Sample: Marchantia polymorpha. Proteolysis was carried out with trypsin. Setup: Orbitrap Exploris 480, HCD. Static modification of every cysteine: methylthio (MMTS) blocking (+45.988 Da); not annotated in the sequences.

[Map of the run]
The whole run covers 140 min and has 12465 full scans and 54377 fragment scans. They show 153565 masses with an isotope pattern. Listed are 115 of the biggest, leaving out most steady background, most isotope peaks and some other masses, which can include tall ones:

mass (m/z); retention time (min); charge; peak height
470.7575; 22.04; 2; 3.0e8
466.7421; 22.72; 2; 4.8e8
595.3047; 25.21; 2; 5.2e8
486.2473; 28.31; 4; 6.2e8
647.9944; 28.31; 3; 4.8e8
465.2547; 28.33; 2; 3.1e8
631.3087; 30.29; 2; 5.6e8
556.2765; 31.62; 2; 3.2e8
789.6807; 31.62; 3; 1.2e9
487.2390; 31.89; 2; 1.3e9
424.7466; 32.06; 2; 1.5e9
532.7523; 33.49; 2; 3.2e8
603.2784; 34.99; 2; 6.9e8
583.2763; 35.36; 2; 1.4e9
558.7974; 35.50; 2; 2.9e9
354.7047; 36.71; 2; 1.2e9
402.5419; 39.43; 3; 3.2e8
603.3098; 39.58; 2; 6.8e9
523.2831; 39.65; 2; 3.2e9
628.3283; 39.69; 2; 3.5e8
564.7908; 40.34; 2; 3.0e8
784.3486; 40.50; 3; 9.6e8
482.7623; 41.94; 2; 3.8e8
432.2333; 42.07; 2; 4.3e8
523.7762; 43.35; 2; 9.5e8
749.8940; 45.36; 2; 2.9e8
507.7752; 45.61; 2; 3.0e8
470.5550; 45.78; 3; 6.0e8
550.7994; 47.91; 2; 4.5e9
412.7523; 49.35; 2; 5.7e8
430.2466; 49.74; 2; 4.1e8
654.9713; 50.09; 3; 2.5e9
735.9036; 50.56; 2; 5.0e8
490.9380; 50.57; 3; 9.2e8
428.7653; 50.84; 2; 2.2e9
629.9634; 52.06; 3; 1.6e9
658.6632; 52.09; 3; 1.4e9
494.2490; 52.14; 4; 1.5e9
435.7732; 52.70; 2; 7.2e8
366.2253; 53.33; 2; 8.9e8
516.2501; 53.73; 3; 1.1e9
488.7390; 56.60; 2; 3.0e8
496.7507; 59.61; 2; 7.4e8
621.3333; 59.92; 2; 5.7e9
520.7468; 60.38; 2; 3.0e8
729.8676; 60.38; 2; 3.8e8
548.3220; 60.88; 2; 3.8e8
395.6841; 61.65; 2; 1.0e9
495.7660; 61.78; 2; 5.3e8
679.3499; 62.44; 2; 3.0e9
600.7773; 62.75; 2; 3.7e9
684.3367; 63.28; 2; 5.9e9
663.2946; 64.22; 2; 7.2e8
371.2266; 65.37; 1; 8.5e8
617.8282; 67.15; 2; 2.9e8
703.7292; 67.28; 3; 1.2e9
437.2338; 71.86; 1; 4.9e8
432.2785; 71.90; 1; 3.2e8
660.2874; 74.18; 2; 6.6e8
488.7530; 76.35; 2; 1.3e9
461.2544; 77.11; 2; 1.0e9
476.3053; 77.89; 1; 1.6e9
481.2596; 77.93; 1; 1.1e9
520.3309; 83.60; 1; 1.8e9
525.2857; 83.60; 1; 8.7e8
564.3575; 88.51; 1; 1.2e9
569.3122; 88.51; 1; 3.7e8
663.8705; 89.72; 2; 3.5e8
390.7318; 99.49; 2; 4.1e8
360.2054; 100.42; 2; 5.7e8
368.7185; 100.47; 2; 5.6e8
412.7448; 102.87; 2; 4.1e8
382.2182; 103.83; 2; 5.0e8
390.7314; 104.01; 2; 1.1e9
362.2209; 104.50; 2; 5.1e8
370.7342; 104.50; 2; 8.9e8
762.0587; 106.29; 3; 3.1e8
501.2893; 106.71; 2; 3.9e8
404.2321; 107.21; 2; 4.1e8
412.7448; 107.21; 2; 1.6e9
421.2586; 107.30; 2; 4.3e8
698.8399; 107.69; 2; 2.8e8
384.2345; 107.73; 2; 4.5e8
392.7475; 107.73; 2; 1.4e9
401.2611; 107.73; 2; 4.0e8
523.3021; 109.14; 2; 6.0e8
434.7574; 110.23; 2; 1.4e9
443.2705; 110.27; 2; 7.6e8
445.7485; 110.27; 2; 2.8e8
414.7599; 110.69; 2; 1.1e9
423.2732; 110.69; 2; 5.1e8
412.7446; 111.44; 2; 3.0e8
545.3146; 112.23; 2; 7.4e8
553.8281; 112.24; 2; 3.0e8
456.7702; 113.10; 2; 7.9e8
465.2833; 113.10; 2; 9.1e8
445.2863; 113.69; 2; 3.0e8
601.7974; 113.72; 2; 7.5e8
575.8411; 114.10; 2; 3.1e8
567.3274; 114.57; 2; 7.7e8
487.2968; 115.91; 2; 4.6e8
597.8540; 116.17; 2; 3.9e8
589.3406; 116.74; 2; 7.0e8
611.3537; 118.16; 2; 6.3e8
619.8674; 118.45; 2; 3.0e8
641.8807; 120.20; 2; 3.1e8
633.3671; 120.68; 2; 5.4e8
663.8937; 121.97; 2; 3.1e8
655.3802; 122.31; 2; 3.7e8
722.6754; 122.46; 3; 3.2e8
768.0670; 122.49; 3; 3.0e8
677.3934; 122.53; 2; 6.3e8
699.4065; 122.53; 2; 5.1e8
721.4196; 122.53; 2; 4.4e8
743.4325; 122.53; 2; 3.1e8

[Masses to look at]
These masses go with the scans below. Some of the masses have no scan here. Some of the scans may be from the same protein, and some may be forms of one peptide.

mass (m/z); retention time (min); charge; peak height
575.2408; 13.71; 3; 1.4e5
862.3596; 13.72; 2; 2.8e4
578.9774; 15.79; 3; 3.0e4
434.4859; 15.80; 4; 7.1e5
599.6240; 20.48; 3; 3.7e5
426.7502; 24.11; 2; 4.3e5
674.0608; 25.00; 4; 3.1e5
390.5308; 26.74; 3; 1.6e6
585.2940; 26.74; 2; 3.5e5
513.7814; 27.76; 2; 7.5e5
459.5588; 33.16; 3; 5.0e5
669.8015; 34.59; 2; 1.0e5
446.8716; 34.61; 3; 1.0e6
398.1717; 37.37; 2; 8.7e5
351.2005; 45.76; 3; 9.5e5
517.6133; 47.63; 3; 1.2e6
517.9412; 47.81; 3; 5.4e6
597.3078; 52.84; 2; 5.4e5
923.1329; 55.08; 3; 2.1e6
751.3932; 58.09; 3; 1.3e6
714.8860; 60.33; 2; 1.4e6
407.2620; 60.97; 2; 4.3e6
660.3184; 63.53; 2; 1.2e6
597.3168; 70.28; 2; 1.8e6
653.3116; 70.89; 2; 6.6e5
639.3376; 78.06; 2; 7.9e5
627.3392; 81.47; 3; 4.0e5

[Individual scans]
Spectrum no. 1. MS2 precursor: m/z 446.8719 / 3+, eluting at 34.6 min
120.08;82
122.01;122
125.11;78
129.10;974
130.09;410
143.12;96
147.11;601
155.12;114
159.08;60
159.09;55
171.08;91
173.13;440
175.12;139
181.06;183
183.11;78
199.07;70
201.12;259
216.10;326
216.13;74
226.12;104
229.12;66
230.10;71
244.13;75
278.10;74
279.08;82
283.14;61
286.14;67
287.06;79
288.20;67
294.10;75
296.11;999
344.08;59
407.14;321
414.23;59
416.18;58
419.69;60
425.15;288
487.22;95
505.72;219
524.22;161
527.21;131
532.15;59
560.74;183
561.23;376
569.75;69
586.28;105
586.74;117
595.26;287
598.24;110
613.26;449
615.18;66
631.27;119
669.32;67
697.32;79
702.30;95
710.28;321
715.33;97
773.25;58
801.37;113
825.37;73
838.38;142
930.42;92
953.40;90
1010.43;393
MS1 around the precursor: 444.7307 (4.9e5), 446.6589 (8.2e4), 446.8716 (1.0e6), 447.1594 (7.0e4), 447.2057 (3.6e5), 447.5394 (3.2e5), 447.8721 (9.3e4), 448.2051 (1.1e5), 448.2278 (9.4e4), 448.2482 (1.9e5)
Annotation: 129.10 [y1-H2O] | 130.09 [y1-NH3] | 147.11 [y1] | 173.13 [a2] | 183.11 [b2-H2O] | 201.12 [b2] | 216.10 [SQ internal] | 216.13 [DK-CO internal] | 229.12 [VE internal] | 244.13 [DK internal] | 278.10 [y2-H2O] | 279.08 [y2-NH3] | 286.14 [DAV internal] | 296.11 [y2] | 407.14 [y3-H2O] | 414.23 [KDAV internal] | 416.18 [GDKD internal] | 419.69 [y7++] | 425.15 [y3] | 505.72 [y9++] | 524.22 [y4] | 560.74 [y10-H2O++] | 561.23 [y10-NH3++] | 569.75 [y10++] | 595.26 [y5] | 613.26 [y11++] | 710.28 [y6] | 838.38 [y7] | 953.40 [y8] | 1010.43 [y9]
Best candidate: LSQGDKDAVECK
Chance of being right: 0.99
Source protein: Signal recognition particle subunit SRP72 (Mp_3g01460, A0AAF6AWB6)

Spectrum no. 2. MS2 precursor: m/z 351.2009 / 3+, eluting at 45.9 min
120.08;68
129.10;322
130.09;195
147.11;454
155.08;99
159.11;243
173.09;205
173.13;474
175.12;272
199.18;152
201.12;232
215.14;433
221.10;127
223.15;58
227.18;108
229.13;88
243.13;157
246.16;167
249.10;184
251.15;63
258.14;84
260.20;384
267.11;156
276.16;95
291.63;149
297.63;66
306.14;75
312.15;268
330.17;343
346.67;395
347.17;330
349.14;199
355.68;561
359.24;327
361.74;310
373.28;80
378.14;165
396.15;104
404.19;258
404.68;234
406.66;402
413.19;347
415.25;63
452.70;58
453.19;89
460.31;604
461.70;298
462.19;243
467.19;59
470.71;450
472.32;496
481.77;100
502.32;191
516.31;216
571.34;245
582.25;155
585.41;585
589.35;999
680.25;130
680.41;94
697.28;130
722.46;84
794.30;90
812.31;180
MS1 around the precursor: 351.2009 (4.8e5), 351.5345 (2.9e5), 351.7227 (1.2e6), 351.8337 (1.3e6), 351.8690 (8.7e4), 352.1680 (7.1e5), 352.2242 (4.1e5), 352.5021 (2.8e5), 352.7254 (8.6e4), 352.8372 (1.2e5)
Annotation: 173.09 [a2] | 175.12 [y1] | 229.13 [y2-NH3] | 246.16 [y2] | 359.24 [y3] | 361.74 [y6++] | 467.19 [b4] | 472.32 [y4] | 481.77 [y8-H2O++] | 585.41 [y5] | 722.46 [y6]
Best candidate: AEEHLLLAR
Chance of being right: 0.99
Source protein: Signal recognition particle subunit SRP72 (Mp_3g01460, A0AAF6AWB6)

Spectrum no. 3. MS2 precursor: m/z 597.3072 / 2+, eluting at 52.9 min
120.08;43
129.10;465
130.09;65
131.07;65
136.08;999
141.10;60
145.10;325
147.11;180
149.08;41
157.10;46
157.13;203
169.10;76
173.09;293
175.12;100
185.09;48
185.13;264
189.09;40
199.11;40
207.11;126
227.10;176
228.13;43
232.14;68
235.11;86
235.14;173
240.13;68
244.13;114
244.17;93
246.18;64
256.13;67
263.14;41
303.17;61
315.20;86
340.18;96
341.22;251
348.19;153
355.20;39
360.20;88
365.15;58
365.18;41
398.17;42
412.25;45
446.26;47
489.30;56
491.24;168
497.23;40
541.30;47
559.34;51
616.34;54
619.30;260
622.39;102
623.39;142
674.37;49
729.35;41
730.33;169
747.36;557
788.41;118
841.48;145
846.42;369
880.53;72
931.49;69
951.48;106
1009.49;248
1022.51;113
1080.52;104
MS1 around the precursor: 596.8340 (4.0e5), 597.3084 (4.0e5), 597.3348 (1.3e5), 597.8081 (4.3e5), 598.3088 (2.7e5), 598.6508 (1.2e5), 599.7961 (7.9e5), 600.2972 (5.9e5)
Annotation: 136.08 [Y immonium] | 157.13 [a2] | 175.12 [y1] | 185.13 [b2] | 207.11 [AY-CO internal] | 228.13 [VQ internal] | 232.14 [y2] | 235.11 [AY internal] | 235.14 [YV-CO internal] | 263.14 [YV internal] | 348.19 [b3] | 360.20 [y3] | 491.24 [y4] | 619.30 [y5] | 730.33 [y6-NH3] | 747.36 [y6] | 846.42 [y7] | 1009.49 [y8] | 1080.52 [y9]
Best candidate: LAYVQQMQGR
Chance of being right: 0.99
Source protein: Signal recognition particle subunit SRP72 (Mp_3g01460, A0AAF6AWB6)

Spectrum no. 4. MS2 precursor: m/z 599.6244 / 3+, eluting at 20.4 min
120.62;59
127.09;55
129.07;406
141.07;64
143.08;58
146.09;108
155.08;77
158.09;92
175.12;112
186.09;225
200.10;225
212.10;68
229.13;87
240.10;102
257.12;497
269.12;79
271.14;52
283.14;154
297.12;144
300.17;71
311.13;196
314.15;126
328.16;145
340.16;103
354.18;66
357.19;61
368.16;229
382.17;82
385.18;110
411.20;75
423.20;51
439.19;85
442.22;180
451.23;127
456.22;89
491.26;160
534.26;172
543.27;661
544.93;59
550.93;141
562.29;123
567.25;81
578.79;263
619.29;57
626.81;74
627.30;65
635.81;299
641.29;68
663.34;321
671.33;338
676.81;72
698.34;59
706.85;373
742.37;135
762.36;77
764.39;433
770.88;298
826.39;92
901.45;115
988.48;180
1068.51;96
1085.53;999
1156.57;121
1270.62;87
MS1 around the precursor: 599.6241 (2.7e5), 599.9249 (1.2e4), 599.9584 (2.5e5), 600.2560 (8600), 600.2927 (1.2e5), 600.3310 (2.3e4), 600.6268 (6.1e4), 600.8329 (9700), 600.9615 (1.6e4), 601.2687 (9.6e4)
Annotation: 129.07 [b2] | 143.08 [AA internal] | 158.09 [y1-NH3] | 175.12 [y1] | 186.09 [QG internal] | 200.10 [AQ internal] | 229.13 [a3] | 240.10 [b3-NH3] | 257.12 [b3] | 271.14 [GAAA internal] | 283.14 [NAP internal] | 297.12 [b4-NH3] | 314.15 [b4] | 328.16 [AQGA internal] | 340.16 [HTT internal] | 354.18 [ANAP internal] | 357.19 [a5] | 368.16 [b5-NH3] | 385.18 [b5] | 411.20 [HTTA internal] | 423.20 [PSHT internal] | 439.19 [b6-NH3] | 442.22 [y9-H2O++] | 451.23 [y9++] | 456.22 [b6] | 491.26 [y5] | 534.26 [y11-H2O++] | 543.27 [y11++] | 562.29 [y6] | 578.79 [y12++] | 626.81 [y13-H2O++] | 627.30 [y13-NH3++] | 635.81 [y13++] | 641.29 [b8] | 663.34 [y7] | 671.33 [y14++] | 698.34 [y15-NH3++] | 706.85 [y15++] | 742.37 [y16++] | 762.36 [y17-NH3++] | 764.39 [y8] | 770.88 [y17++] | 826.39 [y18-NH3++] | 901.45 [y9] | 988.48 [y10] | 1068.51 [y11-NH3] | 1085.53 [y11] | 1156.57 [y12] | 1270.62 [y13]
Best candidate: GAQGAAANAPSHTTASGATR
Chance of being right: 0.99
Source protein: Signal recognition particle subunit SRP72 (Mp_3g01460, A0AAF6AWB6)

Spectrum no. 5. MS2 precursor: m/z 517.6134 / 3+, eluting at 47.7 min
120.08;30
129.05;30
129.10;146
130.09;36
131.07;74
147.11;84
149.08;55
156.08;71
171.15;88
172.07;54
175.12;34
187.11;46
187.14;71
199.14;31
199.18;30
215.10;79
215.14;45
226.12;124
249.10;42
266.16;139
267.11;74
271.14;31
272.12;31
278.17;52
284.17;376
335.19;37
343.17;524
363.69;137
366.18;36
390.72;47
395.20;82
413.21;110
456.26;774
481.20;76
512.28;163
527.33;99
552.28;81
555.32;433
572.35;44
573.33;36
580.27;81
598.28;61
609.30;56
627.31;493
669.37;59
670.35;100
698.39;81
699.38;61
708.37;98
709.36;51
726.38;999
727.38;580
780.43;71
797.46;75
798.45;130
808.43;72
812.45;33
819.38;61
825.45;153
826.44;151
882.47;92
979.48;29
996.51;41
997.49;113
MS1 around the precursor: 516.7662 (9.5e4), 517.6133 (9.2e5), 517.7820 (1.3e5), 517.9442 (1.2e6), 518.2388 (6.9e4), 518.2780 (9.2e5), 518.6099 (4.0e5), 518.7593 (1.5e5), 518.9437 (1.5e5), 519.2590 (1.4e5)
Annotation: 129.10 [y1-H2O] | 130.09 [y1-NH3] | 147.11 [y1] | 171.15 [VV-CO internal] | 172.07 [NG internal] | 187.11 [VD-CO internal] | 199.14 [VV internal] | 215.10 [VD internal] | 249.10 [EH-H2O internal] | 266.16 [y2-H2O] | 267.11 [EH internal] | 271.14 [VNG internal] | 278.17 [b5++] | 284.17 [y2] | 335.19 [b6++] | 343.17 [b3] | 363.69 [b7++] | 366.18 [VEH internal] | 395.20 [y3-H2O] | 413.21 [y3] | 456.26 [b4] | 481.20 [DVEH internal] | 512.28 [y4] | 527.33 [a5] | 555.32 [b5] | 609.30 [y5-H2O] | 627.31 [y5] | 669.37 [b6] | 698.39 [a7] | 709.36 [b7-NH3] | 726.38 [b7] | 797.46 [a8] | 808.43 [b8-NH3] | 825.45 [b8] | 882.47 [y8] | 979.48 [y9-NH3] | 996.51 [y9]
Best candidate: RADIVNGVVDVEHK
Chance of being right: 0.99
Source protein: Nucleosome assembly protein (Mp_6g17990, A0AAF6BT83)

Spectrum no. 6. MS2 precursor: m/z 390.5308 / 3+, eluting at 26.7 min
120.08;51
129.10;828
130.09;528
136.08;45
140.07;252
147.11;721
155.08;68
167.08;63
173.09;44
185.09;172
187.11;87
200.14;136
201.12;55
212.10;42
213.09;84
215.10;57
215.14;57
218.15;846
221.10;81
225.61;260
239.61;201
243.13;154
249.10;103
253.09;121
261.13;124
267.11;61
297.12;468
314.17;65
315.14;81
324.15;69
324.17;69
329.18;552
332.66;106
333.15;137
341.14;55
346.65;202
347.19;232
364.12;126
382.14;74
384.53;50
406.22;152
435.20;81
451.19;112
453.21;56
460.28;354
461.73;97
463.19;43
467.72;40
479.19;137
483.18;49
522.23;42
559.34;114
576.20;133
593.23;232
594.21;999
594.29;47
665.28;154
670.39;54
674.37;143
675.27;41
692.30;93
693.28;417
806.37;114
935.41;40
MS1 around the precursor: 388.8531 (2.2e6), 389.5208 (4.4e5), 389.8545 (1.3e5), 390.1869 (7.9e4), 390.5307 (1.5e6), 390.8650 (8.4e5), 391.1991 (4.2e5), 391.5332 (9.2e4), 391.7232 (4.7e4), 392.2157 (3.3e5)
Annotation: 129.10 [y1-H2O] | 130.09 [y1-NH3] | 147.11 [y1] | 187.11 [DV-CO internal] | 200.14 [y2-H2O] | 201.12 [y2-NH3] | 212.10 [b2-H2O] | 213.09 [b2-NH3] | 215.10 [DV internal] | 215.14 [LE-CO internal] | 218.15 [y2] | 239.61 [b4-H2O++] | 243.13 [LE internal] | 249.10 [EH-H2O internal] | 253.09 [HD internal] | 267.11 [EH internal] | 297.12 [b5-H2O++] | 314.17 [LEA internal] | 329.18 [y3-H2O] | 341.14 [b3-H2O] | 346.65 [b6-H2O++] | 347.19 [y3] | 364.12 [EHD-H2O internal] | 382.14 [EHD internal] | 384.53 [p-H2O+++] | 406.22 [y7++] | 460.28 [y4] | 461.73 [y8-H2O++] | 467.72 [b8-H2O++] | 479.19 [b4-NH3] | 483.18 [TEHD internal] | 559.34 [y5] | 593.23 [b5-H2O] | 594.21 [b5-NH3] | 674.37 [y6] | 692.30 [b6-H2O] | 693.28 [b6-NH3] | 806.37 [b7-NH3] | 935.41 [b8-NH3]
Best candidate: QTEHDVLEAK
Chance of being right: 0.99
Source protein: Nucleosome assembly protein (Mp_6g17990, A0AAF6BT83)

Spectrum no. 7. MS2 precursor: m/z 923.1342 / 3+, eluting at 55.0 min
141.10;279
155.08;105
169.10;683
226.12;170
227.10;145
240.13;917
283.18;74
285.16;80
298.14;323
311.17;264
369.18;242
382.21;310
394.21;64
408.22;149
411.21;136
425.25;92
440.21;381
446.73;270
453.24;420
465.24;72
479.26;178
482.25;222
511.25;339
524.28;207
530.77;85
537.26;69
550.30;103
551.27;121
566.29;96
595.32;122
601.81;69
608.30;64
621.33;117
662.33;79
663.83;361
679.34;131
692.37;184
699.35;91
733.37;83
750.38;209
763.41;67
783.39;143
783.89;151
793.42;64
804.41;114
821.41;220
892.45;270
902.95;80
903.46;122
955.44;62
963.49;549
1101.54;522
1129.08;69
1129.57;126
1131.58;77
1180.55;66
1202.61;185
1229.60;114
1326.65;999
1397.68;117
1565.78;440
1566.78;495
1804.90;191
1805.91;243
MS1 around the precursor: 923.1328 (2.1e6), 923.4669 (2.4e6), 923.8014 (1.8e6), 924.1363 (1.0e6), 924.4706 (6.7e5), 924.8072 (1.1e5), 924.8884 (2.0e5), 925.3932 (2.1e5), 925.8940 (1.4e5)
Annotation: 141.10 [a2] | 155.08 [PG internal] | 169.10 [b2] | 226.12 [APG internal] | 240.13 [AAP internal] | 285.16 [AAAA internal] | 298.14 [b3] | 311.17 [AAAP internal] | 369.18 [b4] | 382.21 [PAAAA internal] | 394.21 [PAAPG internal] | 408.22 [PAAPA internal] | 440.21 [b5] | 453.24 [PAAAAA internal] | 465.24 [PAAPGA internal] | 479.26 [PAAPAA internal] | 511.25 [b6] | 551.27 [y10++] | 608.30 [b7] | 662.33 [y5] | 663.83 [y13++] | 679.34 [b8] | 699.35 [y14++] | 733.37 [y6] | 750.38 [b9] | 783.39 [y16++] | 783.89 [y16++ 13C] | 793.42 [a10] | 804.41 [y7] | 821.41 [b10] | 892.45 [b11] | 902.95 [y19++] | 903.46 [y19++ 13C] | 963.49 [b12] | 1101.54 [y10] | 1129.08 [y25++] | 1129.57 [y25++ 13C] | 1131.58 [b14] | 1202.61 [b15] | 1229.60 [y12] | 1326.65 [y13] | 1397.68 [y14] | 1565.78 [y16] | 1566.78 [y16 13C] | 1804.90 [y19] | 1805.91 [y19 13C]
Best candidate: PAEAAAPAAAAAPAAPAAPGAPAEAAKEEEK
Chance of being right: 0.45
Alternatives: APEAAAPAAAAAPAAPAAPGAPAEAAKEEEK (confidence 0.30); none of these (confidence 0.25)

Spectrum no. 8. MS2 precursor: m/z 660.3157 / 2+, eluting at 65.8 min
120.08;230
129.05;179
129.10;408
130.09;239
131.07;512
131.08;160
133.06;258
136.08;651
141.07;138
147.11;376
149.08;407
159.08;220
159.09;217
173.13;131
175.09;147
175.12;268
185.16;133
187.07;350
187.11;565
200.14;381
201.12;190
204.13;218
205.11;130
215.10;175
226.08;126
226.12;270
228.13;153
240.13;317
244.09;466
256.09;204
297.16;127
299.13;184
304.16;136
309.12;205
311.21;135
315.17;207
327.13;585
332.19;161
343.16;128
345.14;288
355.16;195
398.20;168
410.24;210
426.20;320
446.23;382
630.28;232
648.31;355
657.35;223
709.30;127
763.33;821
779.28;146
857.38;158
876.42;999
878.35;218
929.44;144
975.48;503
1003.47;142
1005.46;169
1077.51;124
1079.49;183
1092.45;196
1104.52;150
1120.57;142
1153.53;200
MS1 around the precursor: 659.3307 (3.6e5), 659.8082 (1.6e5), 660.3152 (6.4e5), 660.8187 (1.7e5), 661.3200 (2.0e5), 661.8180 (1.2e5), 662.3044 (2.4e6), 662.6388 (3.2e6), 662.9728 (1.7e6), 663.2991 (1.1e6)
Annotation: 129.10 [y1-H2O] | 130.09 [y1-NH3] | 147.11 [y1] | 159.08 [a2] | 159.09 [W immonium] | 173.13 [TV-CO internal] | 187.07 [b2] | 187.11 [y2-NH3] | 201.12 [TV internal] | 204.13 [y2] | 226.08 [b3-H2O] | 244.09 [b3] | 315.17 [y3-NH3] | 327.13 [b4-H2O] | 332.19 [y3] | 345.14 [b4] | 426.20 [b5-H2O] | 446.23 [y4] | 648.31 [y5] | 763.33 [y6] | 876.42 [y7] | 975.48 [y8]
Best candidate: ADGTVIDW[Oxidation]NQGK
Chance of being right: 0.90
Source protein: Nucleosome assembly protein (Mp_6g17990, A0AAF6BT83)

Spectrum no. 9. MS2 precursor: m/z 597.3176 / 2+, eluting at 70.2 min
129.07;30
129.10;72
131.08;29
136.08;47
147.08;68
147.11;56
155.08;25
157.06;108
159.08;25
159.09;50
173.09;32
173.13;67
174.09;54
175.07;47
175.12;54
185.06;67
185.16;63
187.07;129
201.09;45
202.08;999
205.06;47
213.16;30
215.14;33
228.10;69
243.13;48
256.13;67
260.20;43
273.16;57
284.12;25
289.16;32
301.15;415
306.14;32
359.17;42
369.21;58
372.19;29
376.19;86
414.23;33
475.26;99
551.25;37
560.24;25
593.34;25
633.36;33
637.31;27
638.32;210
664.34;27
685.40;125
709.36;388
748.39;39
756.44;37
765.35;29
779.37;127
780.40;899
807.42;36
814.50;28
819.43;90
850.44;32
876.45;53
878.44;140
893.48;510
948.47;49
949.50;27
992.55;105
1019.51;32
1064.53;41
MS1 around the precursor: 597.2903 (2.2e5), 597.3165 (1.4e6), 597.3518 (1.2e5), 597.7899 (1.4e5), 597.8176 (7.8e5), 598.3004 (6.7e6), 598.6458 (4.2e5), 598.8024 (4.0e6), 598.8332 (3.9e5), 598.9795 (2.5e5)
Annotation: 136.08 [Y immonium] | 174.09 [a2] | 175.12 [y1] | 185.06 [b2-NH3] | 185.16 [VI-CO internal] | 202.08 [b2] | 213.16 [VI internal] | 273.16 [a3] | 284.12 [b3-NH3] | 289.16 [y3] | 301.15 [b3] | 306.14 [AAY internal] | 359.17 [y4-NH3] | 376.19 [y4] | 414.23 [b4] | 475.26 [y5] | 638.32 [y6] | 709.36 [y7] | 780.40 [y8] | 876.45 [y9-NH3] | 893.48 [y9] | 992.55 [y10] | 1019.51 [b11]
Best candidate: SNVIAAYVSGGR
Chance of being right: 0.99
Source protein: Signal recognition particle subunit SRP72 (Mp_3g01460, A0AAF6AWB6)
Probable co-eluting peptide: SSAEADMLELK (2+, m/z 597.29): 147.11 [y1] | 175.07 [b2] | 260.20 [y2] | 633.36 [y5] | 748.39 [y6] | 819.43 [y7] | 948.47 [y8]

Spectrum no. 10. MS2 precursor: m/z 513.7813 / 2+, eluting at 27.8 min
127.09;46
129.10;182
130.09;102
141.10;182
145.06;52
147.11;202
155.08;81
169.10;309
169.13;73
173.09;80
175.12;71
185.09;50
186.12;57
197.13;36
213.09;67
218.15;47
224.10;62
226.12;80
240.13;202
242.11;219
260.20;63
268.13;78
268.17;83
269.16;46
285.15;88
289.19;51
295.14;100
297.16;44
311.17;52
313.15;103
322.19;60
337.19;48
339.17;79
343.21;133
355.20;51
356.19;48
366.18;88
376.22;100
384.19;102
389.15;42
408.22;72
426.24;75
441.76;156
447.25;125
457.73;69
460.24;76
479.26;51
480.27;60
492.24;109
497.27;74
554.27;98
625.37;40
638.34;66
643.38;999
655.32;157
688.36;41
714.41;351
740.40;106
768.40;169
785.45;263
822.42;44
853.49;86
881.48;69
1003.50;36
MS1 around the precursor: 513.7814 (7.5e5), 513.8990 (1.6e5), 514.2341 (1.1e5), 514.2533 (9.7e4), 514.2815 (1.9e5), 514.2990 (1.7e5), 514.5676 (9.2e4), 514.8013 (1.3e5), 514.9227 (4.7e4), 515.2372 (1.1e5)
Annotation: 127.09 [GP-CO internal] | 129.10 [y1-H2O] | 130.09 [y1-NH3] | 141.10 [PA-CO internal] | 145.06 [b2] | 147.11 [y1] | 155.08 [GP internal] | 169.10 [PA internal] | 169.13 [PV-CO internal] | 197.13 [PV internal] | 218.15 [y2] | 224.10 [b3-H2O] | 226.12 [GPA internal] | 240.13 [PAA internal] | 242.11 [b3] | 268.17 [APV internal] | 285.15 [a4] | 289.19 [y3] | 295.14 [b4-H2O] | 297.16 [GPAA internal] | 313.15 [b4] | 322.19 [y7++] | 337.19 [PAAP internal] | 355.20 [PVAS internal] | 356.19 [a5] | 366.18 [b5-H2O] | 376.22 [y4] | 384.19 [b5] | 426.24 [PVASA internal] | 441.76 [y10++] | 447.25 [y5] | 497.27 [PVASAA internal] | 625.37 [y7-H2O] | 643.38 [y7] | 714.41 [y8] | 785.45 [y9]
Best candidate: SGPAAPVASAAK
Chance of being right: 0.99
Source protein: Signal recognition particle subunit SRP72 (Mp_3g01460, A0AAF6AWB6)

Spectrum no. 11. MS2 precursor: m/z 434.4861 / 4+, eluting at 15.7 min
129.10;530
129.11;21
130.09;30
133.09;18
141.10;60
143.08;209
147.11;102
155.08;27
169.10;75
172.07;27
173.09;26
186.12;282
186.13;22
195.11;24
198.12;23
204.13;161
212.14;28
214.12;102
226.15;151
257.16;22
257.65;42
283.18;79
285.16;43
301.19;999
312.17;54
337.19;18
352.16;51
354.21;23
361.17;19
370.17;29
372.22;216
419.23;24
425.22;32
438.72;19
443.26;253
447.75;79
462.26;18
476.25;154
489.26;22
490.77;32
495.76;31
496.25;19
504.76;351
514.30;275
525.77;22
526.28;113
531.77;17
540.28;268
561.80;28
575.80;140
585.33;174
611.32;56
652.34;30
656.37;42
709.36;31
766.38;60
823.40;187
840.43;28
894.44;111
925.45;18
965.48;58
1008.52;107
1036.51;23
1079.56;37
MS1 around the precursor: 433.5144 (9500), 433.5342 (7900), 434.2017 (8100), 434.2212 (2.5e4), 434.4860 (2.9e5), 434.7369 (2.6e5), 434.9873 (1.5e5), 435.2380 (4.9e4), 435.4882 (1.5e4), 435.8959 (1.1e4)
Annotation: 129.10 [y1-H2O] | 130.09 [y1-NH3] | 133.09 [b3-H2O++] | 143.08 [AA internal] | 147.11 [y1] | 155.08 [PG internal] | 169.10 [b2-NH3] | 172.07 [GGG internal] | 186.12 [b2] | 204.13 [y2] | 214.12 [AAA internal] | 226.15 [KP internal] | 257.65 [y6++] | 283.18 [b3] | 285.16 [AAAA internal] | 301.19 [y3] | 354.21 [y4-H2O] | 370.17 [PSAGG internal] | 372.22 [y4] | 419.23 [b10++] | 443.26 [y5] | 447.75 [b11++] | 476.25 [b12++] | 495.76 [b13-H2O++] | 496.25 [b13-NH3++] | 504.76 [b13++] | 514.30 [y6] | 531.77 [b14-NH3++] | 540.28 [b14++] | 575.80 [b15++] | 585.33 [y7] | 611.32 [b16++] | 656.37 [y8] | 709.36 [b19-NH3++] | 1008.52 [b13] | 1079.56 [b14]
Best candidate: GKPKPSAGGGGGGAAAAAAPGK
Chance of being right: 0.99
Source protein: Signal recognition particle subunit SRP72 (Mp_3g01460, A0AAF6AWB6)

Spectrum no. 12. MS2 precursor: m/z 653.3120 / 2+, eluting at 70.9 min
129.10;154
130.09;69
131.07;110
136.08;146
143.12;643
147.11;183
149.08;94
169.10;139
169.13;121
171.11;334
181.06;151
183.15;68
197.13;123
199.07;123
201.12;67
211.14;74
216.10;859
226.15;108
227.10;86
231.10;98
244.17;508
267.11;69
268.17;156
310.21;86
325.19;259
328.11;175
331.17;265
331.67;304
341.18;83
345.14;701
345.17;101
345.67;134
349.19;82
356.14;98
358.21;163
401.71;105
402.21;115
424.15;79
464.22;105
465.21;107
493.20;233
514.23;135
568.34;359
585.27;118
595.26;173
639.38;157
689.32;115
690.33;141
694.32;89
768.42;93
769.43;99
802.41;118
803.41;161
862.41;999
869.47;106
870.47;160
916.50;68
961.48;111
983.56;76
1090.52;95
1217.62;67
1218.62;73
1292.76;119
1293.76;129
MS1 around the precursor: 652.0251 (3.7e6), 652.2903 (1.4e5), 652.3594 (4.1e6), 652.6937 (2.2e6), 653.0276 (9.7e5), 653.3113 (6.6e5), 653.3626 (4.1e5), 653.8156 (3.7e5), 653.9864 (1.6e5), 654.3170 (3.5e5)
Annotation: 129.10 [y1-H2O] | 130.09 [y1-NH3] | 147.11 [y1] | 199.07 [b2-NH3] | 216.10 [b2] | 328.11 [b3-NH3] | 345.14 [b3] | 349.19 [y3] | 464.22 [y4] | 514.23 [PAVMD internal] | 585.27 [PAVMDA internal] | 595.26 [y5] | 694.32 [y6] | 862.41 [y8] | 961.48 [y9] | 1090.52 [y10]
Best candidate: SQEVPAVMDAMK
Chance of being right: 0.99
Source protein: Signal recognition particle subunit SRP72 (Mp_3g01460, A0AAF6AWB6)
Probable co-eluting peptide: VAPEEHPVLLTEAPLNPK (3+, m/z 652.02): 171.11 [b2] | 244.17 [y2] | 268.17 [b3] | 358.21 [y3] | 568.34 [y5] | 639.38 [y6] | 768.42 [y7] | 869.47 [y8]

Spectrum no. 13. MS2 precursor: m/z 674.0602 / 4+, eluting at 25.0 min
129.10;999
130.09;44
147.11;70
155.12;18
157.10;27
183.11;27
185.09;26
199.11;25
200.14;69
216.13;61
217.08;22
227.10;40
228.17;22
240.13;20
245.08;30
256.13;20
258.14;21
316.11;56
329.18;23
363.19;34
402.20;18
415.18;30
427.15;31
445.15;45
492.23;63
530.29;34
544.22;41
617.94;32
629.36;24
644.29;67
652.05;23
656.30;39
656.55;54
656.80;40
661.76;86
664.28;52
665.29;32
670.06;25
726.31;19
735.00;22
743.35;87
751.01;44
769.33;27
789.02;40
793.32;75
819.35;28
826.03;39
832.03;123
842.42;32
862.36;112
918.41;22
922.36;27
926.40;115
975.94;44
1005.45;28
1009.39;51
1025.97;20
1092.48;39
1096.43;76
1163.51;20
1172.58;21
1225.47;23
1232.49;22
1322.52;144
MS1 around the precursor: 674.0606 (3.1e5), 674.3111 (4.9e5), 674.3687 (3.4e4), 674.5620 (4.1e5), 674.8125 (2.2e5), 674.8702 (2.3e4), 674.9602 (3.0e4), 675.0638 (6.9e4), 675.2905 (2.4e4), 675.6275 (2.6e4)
Annotation: 129.10 [y1-H2O] | 130.09 [y1-NH3] | 147.11 [y1] | 183.11 [b2-NH3] | 199.11 [PE-CO internal] | 200.14 [b2] | 216.13 [SK internal] | 217.08 [ES internal] | 227.10 [PE internal] | 228.17 [VK internal] | 245.08 [ED internal] | 258.14 [y2-H2O] | 316.11 [EDA internal] | 329.18 [b3] | 363.19 [y3] | 402.20 [KGES internal] | 415.18 [DAEV internal] | 445.15 [EDAE internal] | 492.23 [y4] | 617.94 [y17+++] | 644.29 [b6] | 656.30 [y24++++] | 656.55 [y24++++ 13C] | 656.80 [y24++++ 13C2] | 661.76 [y12++] | 664.28 [y6] | 743.35 [b7] | 769.33 [y14++] | 789.02 [y22+++] | 793.32 [y7] | 832.03 [y23+++] | 842.42 [b8] | 862.36 [y16++] | 922.36 [y8] | 926.40 [y17++] | 975.94 [y18++] | 1009.39 [y9] | 1096.43 [y10] | 1225.47 [y11] | 1322.52 [y12]
Best candidate: AKEDAEVVKGESKPESSEEGDESEK
Chance of being right: 0.99
Source protein: Uncharacterized protein (AXG93_4888s1070, A0A176VH96)

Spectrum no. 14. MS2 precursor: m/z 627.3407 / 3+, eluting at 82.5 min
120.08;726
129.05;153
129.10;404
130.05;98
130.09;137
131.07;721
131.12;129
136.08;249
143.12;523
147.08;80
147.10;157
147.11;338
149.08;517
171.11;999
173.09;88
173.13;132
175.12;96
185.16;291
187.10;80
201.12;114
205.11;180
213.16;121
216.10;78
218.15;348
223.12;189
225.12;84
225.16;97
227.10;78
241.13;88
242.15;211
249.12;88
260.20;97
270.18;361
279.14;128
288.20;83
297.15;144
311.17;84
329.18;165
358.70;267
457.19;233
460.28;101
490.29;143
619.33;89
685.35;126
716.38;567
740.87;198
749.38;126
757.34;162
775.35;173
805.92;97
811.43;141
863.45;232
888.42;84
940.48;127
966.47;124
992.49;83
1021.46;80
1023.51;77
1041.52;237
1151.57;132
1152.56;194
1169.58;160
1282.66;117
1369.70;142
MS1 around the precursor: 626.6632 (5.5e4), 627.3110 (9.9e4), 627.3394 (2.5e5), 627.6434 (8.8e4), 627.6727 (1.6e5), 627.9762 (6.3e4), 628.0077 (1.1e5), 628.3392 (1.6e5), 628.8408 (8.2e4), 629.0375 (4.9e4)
Relative to scan 6, this peptide measures about 710.43 Da heavier. The peaks in common include scan 6's y1, y2 and y4.
Annotation: 129.10 [y1-H2O] | 130.09 [y1-NH3] | 143.12 [a2] | 147.11 [y1] | 171.11 [b2] | 201.12 [y2-NH3] | 218.15 [y2] | 270.18 [b3] | 329.18 [y3-H2O] | 460.28 [y4] | 685.35 [y12++] | 740.87 [y13-NH3++] | 749.38 [y13++] | 805.92 [y14++] | 811.43 [y7] | 940.48 [y8] | 1023.51 [y9-H2O] | 1041.52 [y9] | 1151.57 [y10-H2O] | 1152.56 [y10-NH3] | 1169.58 [y10] | 1282.66 [y11] | 1369.70 [y12]
Best candidate: VAVLQSLQTEHDVLEAK
Chance of being right: 0.99
Source protein: Nucleosome assembly protein (Mp_6g17990, A0AAF6BT83)

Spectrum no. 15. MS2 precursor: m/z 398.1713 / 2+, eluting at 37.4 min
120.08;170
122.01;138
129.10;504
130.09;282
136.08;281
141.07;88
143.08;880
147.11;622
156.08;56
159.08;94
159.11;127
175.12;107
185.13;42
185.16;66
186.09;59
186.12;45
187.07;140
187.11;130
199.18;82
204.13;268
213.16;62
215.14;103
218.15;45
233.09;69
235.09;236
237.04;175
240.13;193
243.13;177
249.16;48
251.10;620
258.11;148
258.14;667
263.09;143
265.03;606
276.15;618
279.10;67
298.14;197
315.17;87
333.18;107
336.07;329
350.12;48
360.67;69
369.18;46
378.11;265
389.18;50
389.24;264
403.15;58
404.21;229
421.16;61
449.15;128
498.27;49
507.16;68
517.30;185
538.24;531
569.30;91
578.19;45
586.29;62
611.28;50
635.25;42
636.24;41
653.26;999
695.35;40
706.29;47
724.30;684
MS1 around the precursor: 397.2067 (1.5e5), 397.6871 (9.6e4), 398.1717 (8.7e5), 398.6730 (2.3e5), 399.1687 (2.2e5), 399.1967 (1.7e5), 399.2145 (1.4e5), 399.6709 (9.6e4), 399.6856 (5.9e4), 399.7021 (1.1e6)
Annotation: 129.10 [y1-H2O] | 130.09 [y1-NH3] | 143.08 [b2] | 147.11 [y1] | 159.08 [AD-CO internal] | 187.07 [AD internal] | 215.14 [LE-CO internal] | 235.09 [CL-CO internal] | 237.04 [DC-CO internal] | 243.13 [LE internal] | 258.11 [b3] | 258.14 [y2-H2O] | 263.09 [CL internal] | 265.03 [DC internal] | 276.15 [y2] | 336.07 [ADC internal] | 378.11 [DCL internal] | 389.24 [y3] | 449.15 [ADCL internal] | 507.16 [DCLE internal] | 538.24 [y4] | 635.25 [y5-H2O] | 636.24 [y5-NH3] | 653.26 [y5] | 706.29 [y6-H2O] | 724.30 [y6]
Best candidate: AADCLEK
Chance of being right: 0.99
Source protein: Signal recognition particle subunit SRP72 (Mp_3g01460, A0AAF6AWB6)

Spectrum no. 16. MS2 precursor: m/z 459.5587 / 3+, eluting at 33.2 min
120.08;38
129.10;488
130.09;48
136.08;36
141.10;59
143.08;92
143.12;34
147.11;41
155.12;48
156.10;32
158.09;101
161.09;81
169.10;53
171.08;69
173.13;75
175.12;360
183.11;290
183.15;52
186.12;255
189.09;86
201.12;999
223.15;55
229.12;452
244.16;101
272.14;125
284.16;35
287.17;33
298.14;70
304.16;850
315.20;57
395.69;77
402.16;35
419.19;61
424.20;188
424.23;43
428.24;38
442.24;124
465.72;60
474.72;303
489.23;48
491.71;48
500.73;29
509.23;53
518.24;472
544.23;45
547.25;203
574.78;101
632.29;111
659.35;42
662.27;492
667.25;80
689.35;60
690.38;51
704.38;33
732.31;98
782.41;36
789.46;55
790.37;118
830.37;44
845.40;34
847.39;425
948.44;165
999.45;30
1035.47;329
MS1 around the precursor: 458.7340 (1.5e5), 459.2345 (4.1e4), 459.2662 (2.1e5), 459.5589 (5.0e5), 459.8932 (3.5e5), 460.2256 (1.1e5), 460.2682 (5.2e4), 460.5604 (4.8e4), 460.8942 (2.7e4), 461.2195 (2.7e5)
Annotation: 158.09 [y1-NH3] | 161.09 [ST-CO internal] | 171.08 [ST-H2O internal] | 175.12 [y1] | 186.12 [GK internal] | 189.09 [ST internal] | 201.12 [a2] | 229.12 [b2] | 287.17 [TGK internal] | 304.16 [y2] | 395.69 [y6++] | 402.16 [y3-NH3] | 419.19 [y3] | 424.20 [y7++] | 465.72 [y8-H2O++] | 474.72 [y8++] | 509.23 [y9-H2O++] | 518.24 [y9++] | 547.25 [y4] | 574.78 [y10++] | 632.29 [y11++] | 662.27 [y5] | 790.37 [y6] | 830.37 [y7-NH3] | 847.39 [y7] | 948.44 [y8] | 1035.47 [y9]
Best candidate: LDISTGKDQDER
Chance of being right: 0.99
Source protein: Uncharacterized protein (AXG93_4888s1070, A0A176VH96)

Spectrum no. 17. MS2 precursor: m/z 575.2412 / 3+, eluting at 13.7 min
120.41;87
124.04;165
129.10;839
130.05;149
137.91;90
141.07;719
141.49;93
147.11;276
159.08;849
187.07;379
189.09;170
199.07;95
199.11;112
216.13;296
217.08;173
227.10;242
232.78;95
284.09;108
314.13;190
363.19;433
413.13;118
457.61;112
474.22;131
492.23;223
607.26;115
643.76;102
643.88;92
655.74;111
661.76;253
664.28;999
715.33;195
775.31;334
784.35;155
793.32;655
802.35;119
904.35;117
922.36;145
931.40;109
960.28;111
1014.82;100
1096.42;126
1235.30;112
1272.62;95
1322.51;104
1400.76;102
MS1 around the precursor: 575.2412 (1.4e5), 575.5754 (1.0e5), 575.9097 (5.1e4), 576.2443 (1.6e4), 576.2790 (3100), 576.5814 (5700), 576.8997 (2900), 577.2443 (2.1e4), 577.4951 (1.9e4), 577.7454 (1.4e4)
Compared with scan 13, the neutral mass is about 969.51 Da lighter. Shared peaks include scan 13's y3, y4, y6, y7, y8, y10, y12 and y12++.
Annotation: 129.10 [y1-H2O] | 147.11 [y1] | 159.08 [a2] | 187.07 [b2] | 189.09 [ES-CO internal] | 199.07 [ES-H2O internal] | 199.11 [PE-CO internal] | 216.13 [SK internal] | 217.08 [ES internal] | 227.10 [PE internal] | 314.13 [PES internal] | 363.19 [y3] | 474.22 [y4-H2O] | 492.23 [y4] | 607.26 [y5] | 661.76 [y12++] | 664.28 [y6] | 715.33 [b7] | 775.31 [y7-H2O] | 784.35 [b8-H2O] | 793.32 [y7] | 802.35 [b8] | 904.35 [y8-H2O] | 922.36 [y8] | 931.40 [b9] | 1096.42 [y10] | 1322.51 [y12]
Best candidate: GESKPESSEEGDESEK
Chance of being right: 0.99
Source protein: Uncharacterized protein (AXG93_4888s1070, A0A176VH96)

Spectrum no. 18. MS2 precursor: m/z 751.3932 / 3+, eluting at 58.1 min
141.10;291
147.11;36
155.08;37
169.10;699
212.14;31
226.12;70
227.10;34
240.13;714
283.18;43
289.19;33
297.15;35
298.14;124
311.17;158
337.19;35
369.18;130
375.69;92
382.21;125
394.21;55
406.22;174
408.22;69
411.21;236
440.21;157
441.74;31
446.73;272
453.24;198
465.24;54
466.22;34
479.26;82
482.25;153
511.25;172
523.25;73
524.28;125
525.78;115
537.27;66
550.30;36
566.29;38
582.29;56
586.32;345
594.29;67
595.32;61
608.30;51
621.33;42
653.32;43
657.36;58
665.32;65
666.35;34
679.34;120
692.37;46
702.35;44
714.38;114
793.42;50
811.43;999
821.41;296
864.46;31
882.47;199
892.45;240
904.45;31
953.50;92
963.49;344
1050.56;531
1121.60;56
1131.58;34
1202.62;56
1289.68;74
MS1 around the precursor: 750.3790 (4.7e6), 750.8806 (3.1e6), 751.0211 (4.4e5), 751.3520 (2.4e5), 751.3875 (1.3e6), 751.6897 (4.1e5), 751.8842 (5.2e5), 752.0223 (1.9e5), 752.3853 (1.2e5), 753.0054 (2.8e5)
Annotation: 141.10 [a2] | 147.11 [y1] | 155.08 [PG internal] | 169.10 [b2] | 226.12 [APG internal] | 227.10 [PE internal] | 240.13 [AAP internal] | 289.19 [y3] | 297.15 [AAPG internal] | 298.14 [b3] | 311.17 [AAAP internal] | 337.19 [PAAP internal] | 369.18 [b4] | 382.21 [PAAAA internal] | 394.21 [PAAPG internal] | 406.22 [y9++] | 408.22 [PAAPA internal] | 440.21 [b5] | 441.74 [y10++] | 453.24 [PAAAAA internal] | 465.24 [PAAPGA internal] | 479.26 [PAAPAA internal] | 511.25 [b6] | 523.25 [PGAPAE internal] | 525.78 [y12++] | 537.27 [PEAAAP internal] | 586.32 [y6] | 608.30 [b7] | 657.36 [y7] | 679.34 [b8] | 714.38 [y8] | 793.42 [y9-H2O] | 811.43 [y9] | 821.41 [b10] | 864.46 [y10-H2O] | 882.47 [y10] | 892.45 [b11] | 953.50 [y11] | 963.49 [b12] | 1050.56 [y12] | 1121.60 [y13] | 1131.58 [b14] | 1202.62 [b15] | 1289.68 [y15]
Best candidate: APEAAAPAAAAAPAAPAAPGAPAEAAK
Chance of being right: 0.98
Source protein: Nucleosome assembly protein (Mp_6g17990, A0AAF6BT83)

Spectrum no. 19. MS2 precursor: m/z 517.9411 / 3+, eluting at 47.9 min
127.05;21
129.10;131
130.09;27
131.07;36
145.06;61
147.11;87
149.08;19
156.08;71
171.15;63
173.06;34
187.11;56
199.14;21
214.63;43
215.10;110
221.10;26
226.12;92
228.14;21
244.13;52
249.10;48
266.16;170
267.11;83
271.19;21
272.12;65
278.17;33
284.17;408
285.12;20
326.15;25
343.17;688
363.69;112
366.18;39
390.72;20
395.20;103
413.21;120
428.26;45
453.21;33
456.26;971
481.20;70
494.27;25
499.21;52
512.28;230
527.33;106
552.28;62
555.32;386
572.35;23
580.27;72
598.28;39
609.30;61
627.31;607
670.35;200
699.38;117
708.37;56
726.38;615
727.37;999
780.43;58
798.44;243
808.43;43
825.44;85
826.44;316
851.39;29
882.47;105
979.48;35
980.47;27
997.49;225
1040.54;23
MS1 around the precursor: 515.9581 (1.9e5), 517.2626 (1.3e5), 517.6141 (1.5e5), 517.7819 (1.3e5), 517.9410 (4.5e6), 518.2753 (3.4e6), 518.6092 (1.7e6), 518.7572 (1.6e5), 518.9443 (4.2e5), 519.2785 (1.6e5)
Against scan 5, this peptide measures about 0.98 Da heavier. Shared peaks include scan 5's b5, b5++, y1, y2, y3, y4, y5 and y8. Shifted by that mass: that scan's b6 to 670.35, b7 to 727.37, b8 to 826.44, y9 to 997.49.
Annotation: 129.10 [y1-H2O] | 130.09 [y1-NH3] | 145.06 [N[Deamidated]G-CO internal] | 147.11 [y1] | 171.15 [VV-CO internal] | 173.06 [N[Deamidated]G internal] | 187.11 [VN[Deamidated]-CO internal] | 199.14 [VV internal] | 215.10 [VN[Deamidated] internal] | 228.14 [b2] | 249.10 [EH-H2O internal] | 266.16 [y2-H2O] | 267.11 [EH internal] | 272.12 [VN[Deamidated]G internal] | 278.17 [b5++] | 284.17 [y2] | 326.15 [b3-NH3] | 343.17 [b3] | 363.69 [y6++] | 366.18 [VEH internal] | 395.20 [y3-H2O] | 413.21 [y3] | 428.26 [a4] | 456.26 [b4] | 481.20 [DVEH internal] | 494.27 [y4-H2O] | 512.28 [y4] | 527.33 [a5] | 555.32 [b5] | 609.30 [y5-H2O] | 627.31 [y5] | 670.35 [b6] | 699.38 [a7] | 708.37 [y6-H2O] | 726.38 [y6] | 727.37 [b7] | 798.44 [a8] | 808.43 [b8-H2O] | 825.44 [y7] | 826.44 [b8] | 882.47 [y8] | 979.48 [y9-H2O] | 980.47 [y9-NH3] | 997.49 [y9] | 1040.54 [b10]
Best candidate: RADIVN[Deamidated]GVVDVEHK
Chance of being right: 0.99
Source protein: Nucleosome assembly protein (Mp_6g17990, A0AAF6BT83)

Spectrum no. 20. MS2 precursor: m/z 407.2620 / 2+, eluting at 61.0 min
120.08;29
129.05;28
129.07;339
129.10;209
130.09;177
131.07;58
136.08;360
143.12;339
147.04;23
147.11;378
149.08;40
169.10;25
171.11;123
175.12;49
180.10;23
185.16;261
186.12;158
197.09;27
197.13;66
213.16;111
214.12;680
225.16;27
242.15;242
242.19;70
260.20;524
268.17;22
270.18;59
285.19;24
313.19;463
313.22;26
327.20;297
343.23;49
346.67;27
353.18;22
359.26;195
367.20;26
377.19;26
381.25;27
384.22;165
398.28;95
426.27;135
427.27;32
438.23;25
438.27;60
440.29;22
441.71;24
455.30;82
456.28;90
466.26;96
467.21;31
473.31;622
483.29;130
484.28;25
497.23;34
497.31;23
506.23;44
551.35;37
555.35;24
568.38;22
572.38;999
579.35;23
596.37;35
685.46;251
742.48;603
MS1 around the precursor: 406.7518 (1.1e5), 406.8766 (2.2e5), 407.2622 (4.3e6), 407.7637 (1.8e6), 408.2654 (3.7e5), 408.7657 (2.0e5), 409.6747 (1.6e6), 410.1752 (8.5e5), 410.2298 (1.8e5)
Annotation: 129.07 [b2] | 129.10 [y1-H2O] | 130.09 [y1-NH3] | 143.12 [GL-CO internal] | 147.11 [y1] | 171.11 [GL internal] | 185.16 [LV-CO internal] | 186.12 [VN-CO internal] | 213.16 [LV internal] | 214.12 [VN internal] | 242.15 [b3] | 242.19 [y2-H2O] | 260.20 [y2] | 270.18 [GLV internal] | 313.19 [VNV internal] | 327.20 [LVN internal] | 343.23 [y6++] | 359.26 [y3] | 384.22 [GLVN internal] | 426.27 [LVNV internal] | 438.23 [b5-NH3] | 455.30 [y4-H2O] | 456.28 [y4-NH3] | 473.31 [y4] | 555.35 [y5-NH3] | 572.38 [y5] | 685.46 [y6] | 742.48 [y7]
Best candidate: AGLVNVLK
Chance of being right: 0.99
Source protein: Nucleosome assembly protein (Mp_6g17990, A0AAF6BT83)

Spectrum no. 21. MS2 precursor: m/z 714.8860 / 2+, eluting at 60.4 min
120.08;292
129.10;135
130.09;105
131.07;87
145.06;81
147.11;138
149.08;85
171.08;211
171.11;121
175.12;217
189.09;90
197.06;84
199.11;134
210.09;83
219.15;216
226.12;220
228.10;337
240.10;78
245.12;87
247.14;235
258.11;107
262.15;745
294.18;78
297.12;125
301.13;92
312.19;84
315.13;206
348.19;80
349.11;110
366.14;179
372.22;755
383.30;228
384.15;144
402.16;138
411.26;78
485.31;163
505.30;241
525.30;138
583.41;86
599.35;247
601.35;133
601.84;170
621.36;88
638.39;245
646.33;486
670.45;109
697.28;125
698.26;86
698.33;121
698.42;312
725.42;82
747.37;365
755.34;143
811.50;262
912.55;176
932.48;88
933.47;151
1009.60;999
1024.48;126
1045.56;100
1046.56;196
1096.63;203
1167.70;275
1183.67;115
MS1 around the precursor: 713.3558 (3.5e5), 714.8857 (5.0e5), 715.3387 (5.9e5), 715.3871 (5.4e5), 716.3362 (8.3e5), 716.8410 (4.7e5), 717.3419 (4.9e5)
Annotation: 129.10 [y1-H2O] | 130.09 [y1-NH3] | 145.06 [b2] | 147.11 [y1] | 228.10 [b3-H2O] | 294.18 [PTL-H2O internal] | 312.19 [PTL internal] | 315.13 [b4-H2O] | 372.22 [y3] | 402.16 [b5-H2O] | 411.26 [PTLV internal] | 485.31 [y4] | 505.30 [y9++] | 525.30 [PTLVN internal] | 599.35 [y5] | 638.39 [PTLVNL internal] | 698.42 [y6] | 811.50 [y7] | 912.55 [y8] | 1009.60 [y9] | 1096.63 [y10] | 1183.67 [y11]
Best candidate: GSTSSPTLVNLPQK
Chance of being right: 0.99
Source protein: Uncharacterized protein (AXG93_4888s1070, A0A176VH96)

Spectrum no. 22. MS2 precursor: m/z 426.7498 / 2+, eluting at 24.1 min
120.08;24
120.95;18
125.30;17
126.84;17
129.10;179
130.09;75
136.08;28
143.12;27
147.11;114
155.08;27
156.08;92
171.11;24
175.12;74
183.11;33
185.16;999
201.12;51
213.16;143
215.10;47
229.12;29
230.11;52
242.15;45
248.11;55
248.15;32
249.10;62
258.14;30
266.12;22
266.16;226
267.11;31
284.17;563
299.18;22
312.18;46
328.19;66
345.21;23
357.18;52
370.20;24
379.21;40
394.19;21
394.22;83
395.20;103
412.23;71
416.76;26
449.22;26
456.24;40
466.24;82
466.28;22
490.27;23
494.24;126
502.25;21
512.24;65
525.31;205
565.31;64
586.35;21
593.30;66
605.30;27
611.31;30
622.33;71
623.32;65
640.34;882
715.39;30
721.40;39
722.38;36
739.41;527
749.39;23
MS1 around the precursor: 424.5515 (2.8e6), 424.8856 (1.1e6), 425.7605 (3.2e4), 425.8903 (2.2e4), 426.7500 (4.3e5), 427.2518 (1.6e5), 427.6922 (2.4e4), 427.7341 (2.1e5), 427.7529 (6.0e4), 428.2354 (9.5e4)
Annotation: 129.10 [y1-H2O] | 130.09 [y1-NH3] | 147.11 [y1] | 185.16 [a2] | 201.12 [DL-CO internal] | 213.16 [b2] | 215.10 [VD internal] | 229.12 [DL internal] | 242.15 [LQ internal] | 266.12 [QH internal] | 266.16 [y2-H2O] | 284.17 [y2] | 328.19 [b3] | 357.18 [DLQ internal] | 379.21 [LQH internal] | 394.22 [y3-H2O] | 395.20 [y3-NH3] | 412.23 [y3] | 456.24 [VDLQ internal] | 494.24 [DLQH internal] | 525.31 [y4] | 622.33 [y5-H2O] | 623.32 [y5-NH3] | 640.34 [y5] | 721.40 [y6-H2O] | 722.38 [y6-NH3] | 739.41 [y6]
Best candidate: IVDLQHK
Chance of being right: 0.99
Source protein: Signal recognition particle subunit SRP72 (Mp_3g01460, A0AAF6AWB6)

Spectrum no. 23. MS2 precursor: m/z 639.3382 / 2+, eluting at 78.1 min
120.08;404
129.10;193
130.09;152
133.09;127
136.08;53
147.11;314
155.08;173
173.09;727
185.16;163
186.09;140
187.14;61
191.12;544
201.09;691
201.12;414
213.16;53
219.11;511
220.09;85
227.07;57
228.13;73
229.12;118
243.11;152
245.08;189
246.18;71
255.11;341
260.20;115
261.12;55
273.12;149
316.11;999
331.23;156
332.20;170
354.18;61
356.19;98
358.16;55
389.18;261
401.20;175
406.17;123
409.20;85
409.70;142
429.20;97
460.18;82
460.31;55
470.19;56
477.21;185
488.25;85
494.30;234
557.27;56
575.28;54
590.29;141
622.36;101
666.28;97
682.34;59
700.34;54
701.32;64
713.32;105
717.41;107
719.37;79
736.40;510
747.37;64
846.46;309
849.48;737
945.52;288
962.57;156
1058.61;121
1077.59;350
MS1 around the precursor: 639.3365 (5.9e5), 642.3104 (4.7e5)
Annotation: 129.10 [y1-H2O] | 130.09 [y1-NH3] | 136.08 [Y immonium] | 147.11 [y1] | 173.09 [a2] | 201.09 [b2] | 201.12 [DI-CO internal] | 227.07 [ED-H2O internal] | 228.13 [LN internal] | 229.12 [DI internal] | 243.11 [NQ internal] | 245.08 [ED internal] | 260.20 [y2] | 316.11 [b3] | 331.23 [y3] | 356.19 [LNQ internal] | 358.16 [EDI internal] | 401.20 [a4] | 406.17 [NQY internal] | 429.20 [b4] | 477.21 [NQYA internal] | 494.30 [y4] | 622.36 [y5] | 719.37 [y6-NH3] | 736.40 [y6] | 849.48 [y7] | 962.57 [y8] | 1077.59 [y9]
Best candidate: AEDILNQYAIK
Chance of being right: 0.99
Source protein: Signal recognition particle subunit SRP72 (Mp_3g01460, A0AAF6AWB6)

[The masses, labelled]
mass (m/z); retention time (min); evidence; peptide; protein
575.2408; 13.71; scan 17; GESKPESSEEGDESEK; Uncharacterized protein (A0A176VH96)
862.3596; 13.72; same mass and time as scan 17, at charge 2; GESKPESSEEGDESEK; Uncharacterized protein (A0A176VH96)
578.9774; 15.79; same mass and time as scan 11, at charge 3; GKPKPSAGGGGGGAAAAAAPGK; Signal recognition particle subunit SRP72 (A0AAF6AWB6)
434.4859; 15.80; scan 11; GKPKPSAGGGGGGAAAAAAPGK; Signal recognition particle subunit SRP72 (A0AAF6AWB6)
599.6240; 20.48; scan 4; GAQGAAANAPSHTTASGATR; Signal recognition particle subunit SRP72 (A0AAF6AWB6)
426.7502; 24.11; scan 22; IVDLQHK; Signal recognition particle subunit SRP72 (A0AAF6AWB6)
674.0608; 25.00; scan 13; AKEDAEVVKGESKPESSEEGDESEK; Uncharacterized protein (A0A176VH96)
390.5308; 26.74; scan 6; QTEHDVLEAK; Nucleosome assembly protein (A0AAF6BT83)
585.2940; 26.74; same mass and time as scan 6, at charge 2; QTEHDVLEAK; Nucleosome assembly protein (A0AAF6BT83)
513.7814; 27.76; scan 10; SGPAAPVASAAK; Signal recognition particle subunit SRP72 (A0AAF6AWB6)
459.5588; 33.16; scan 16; LDISTGKDQDER; Uncharacterized protein (A0A176VH96)
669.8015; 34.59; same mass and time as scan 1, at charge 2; LSQGDKDAVECK; Signal recognition particle subunit SRP72 (A0AAF6AWB6)
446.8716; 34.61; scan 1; LSQGDKDAVECK; Signal recognition particle subunit SRP72 (A0AAF6AWB6)
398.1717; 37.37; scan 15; AADCLEK; Signal recognition particle subunit SRP72 (A0AAF6AWB6)
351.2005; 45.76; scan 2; AEEHLLLAR; Signal recognition particle subunit SRP72 (A0AAF6AWB6)
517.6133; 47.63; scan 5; RADIVNGVVDVEHK; Nucleosome assembly protein (A0AAF6BT83)
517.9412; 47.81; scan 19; RADIVN[Deamidated]GVVDVEHK; Nucleosome assembly protein (A0AAF6BT83)
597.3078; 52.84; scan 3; LAYVQQMQGR; Signal recognition particle subunit SRP72 (A0AAF6AWB6)
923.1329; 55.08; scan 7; PAEAAAPAAAAAPAAPAAPGAPAEAAKEEEK (only a guess); -
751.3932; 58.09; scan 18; APEAAAPAAAAAPAAPAAPGAPAEAAK; Nucleosome assembly protein (A0AAF6BT83)
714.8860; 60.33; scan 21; GSTSSPTLVNLPQK; Uncharacterized protein (A0A176VH96)
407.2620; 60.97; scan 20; AGLVNVLK; Nucleosome assembly protein (A0AAF6BT83)
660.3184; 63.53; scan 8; ADGTVIDW[Oxidation]NQGK; Nucleosome assembly protein (A0AAF6BT83)
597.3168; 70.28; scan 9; SNVIAAYVSGGR; Signal recognition particle subunit SRP72 (A0AAF6AWB6)
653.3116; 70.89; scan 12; SQEVPAVMDAMK; Signal recognition particle subunit SRP72 (A0AAF6AWB6)
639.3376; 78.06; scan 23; AEDILNQYAIK; Signal recognition particle subunit SRP72 (A0AAF6AWB6)
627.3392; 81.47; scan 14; VAVLQSLQTEHDVLEAK; Nucleosome assembly protein (A0AAF6BT83)

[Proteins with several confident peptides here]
- Scans 1, 2, 3, 4, 9, 10, 11, 12, 15, 22 and 23: 11 peptides of Signal recognition particle subunit SRP72 (Mp_3g01460, A0AAF6AWB6). These scans cover residues 7-28, 82-93, 186-209, 235-243, 271-280, 407-417, 442-455 and 657-688 of its 710 residues.
- Scans 5, 6, 8, 14, 18, 19 and 20: 6 peptides of Nucleosome assembly protein (Mp_6g17990, A0AAF6BT83). These scans cover residues 34-41, 66-82, 105-145 and 228-239 of its 400 residues.
- Scans 13, 16, 17 and 21: 4 peptides of Uncharacterized protein (AXG93_4888s1070, A0A176VH96). These scans cover residues 133-157, 205-216 and 252-265 of its 793 residues.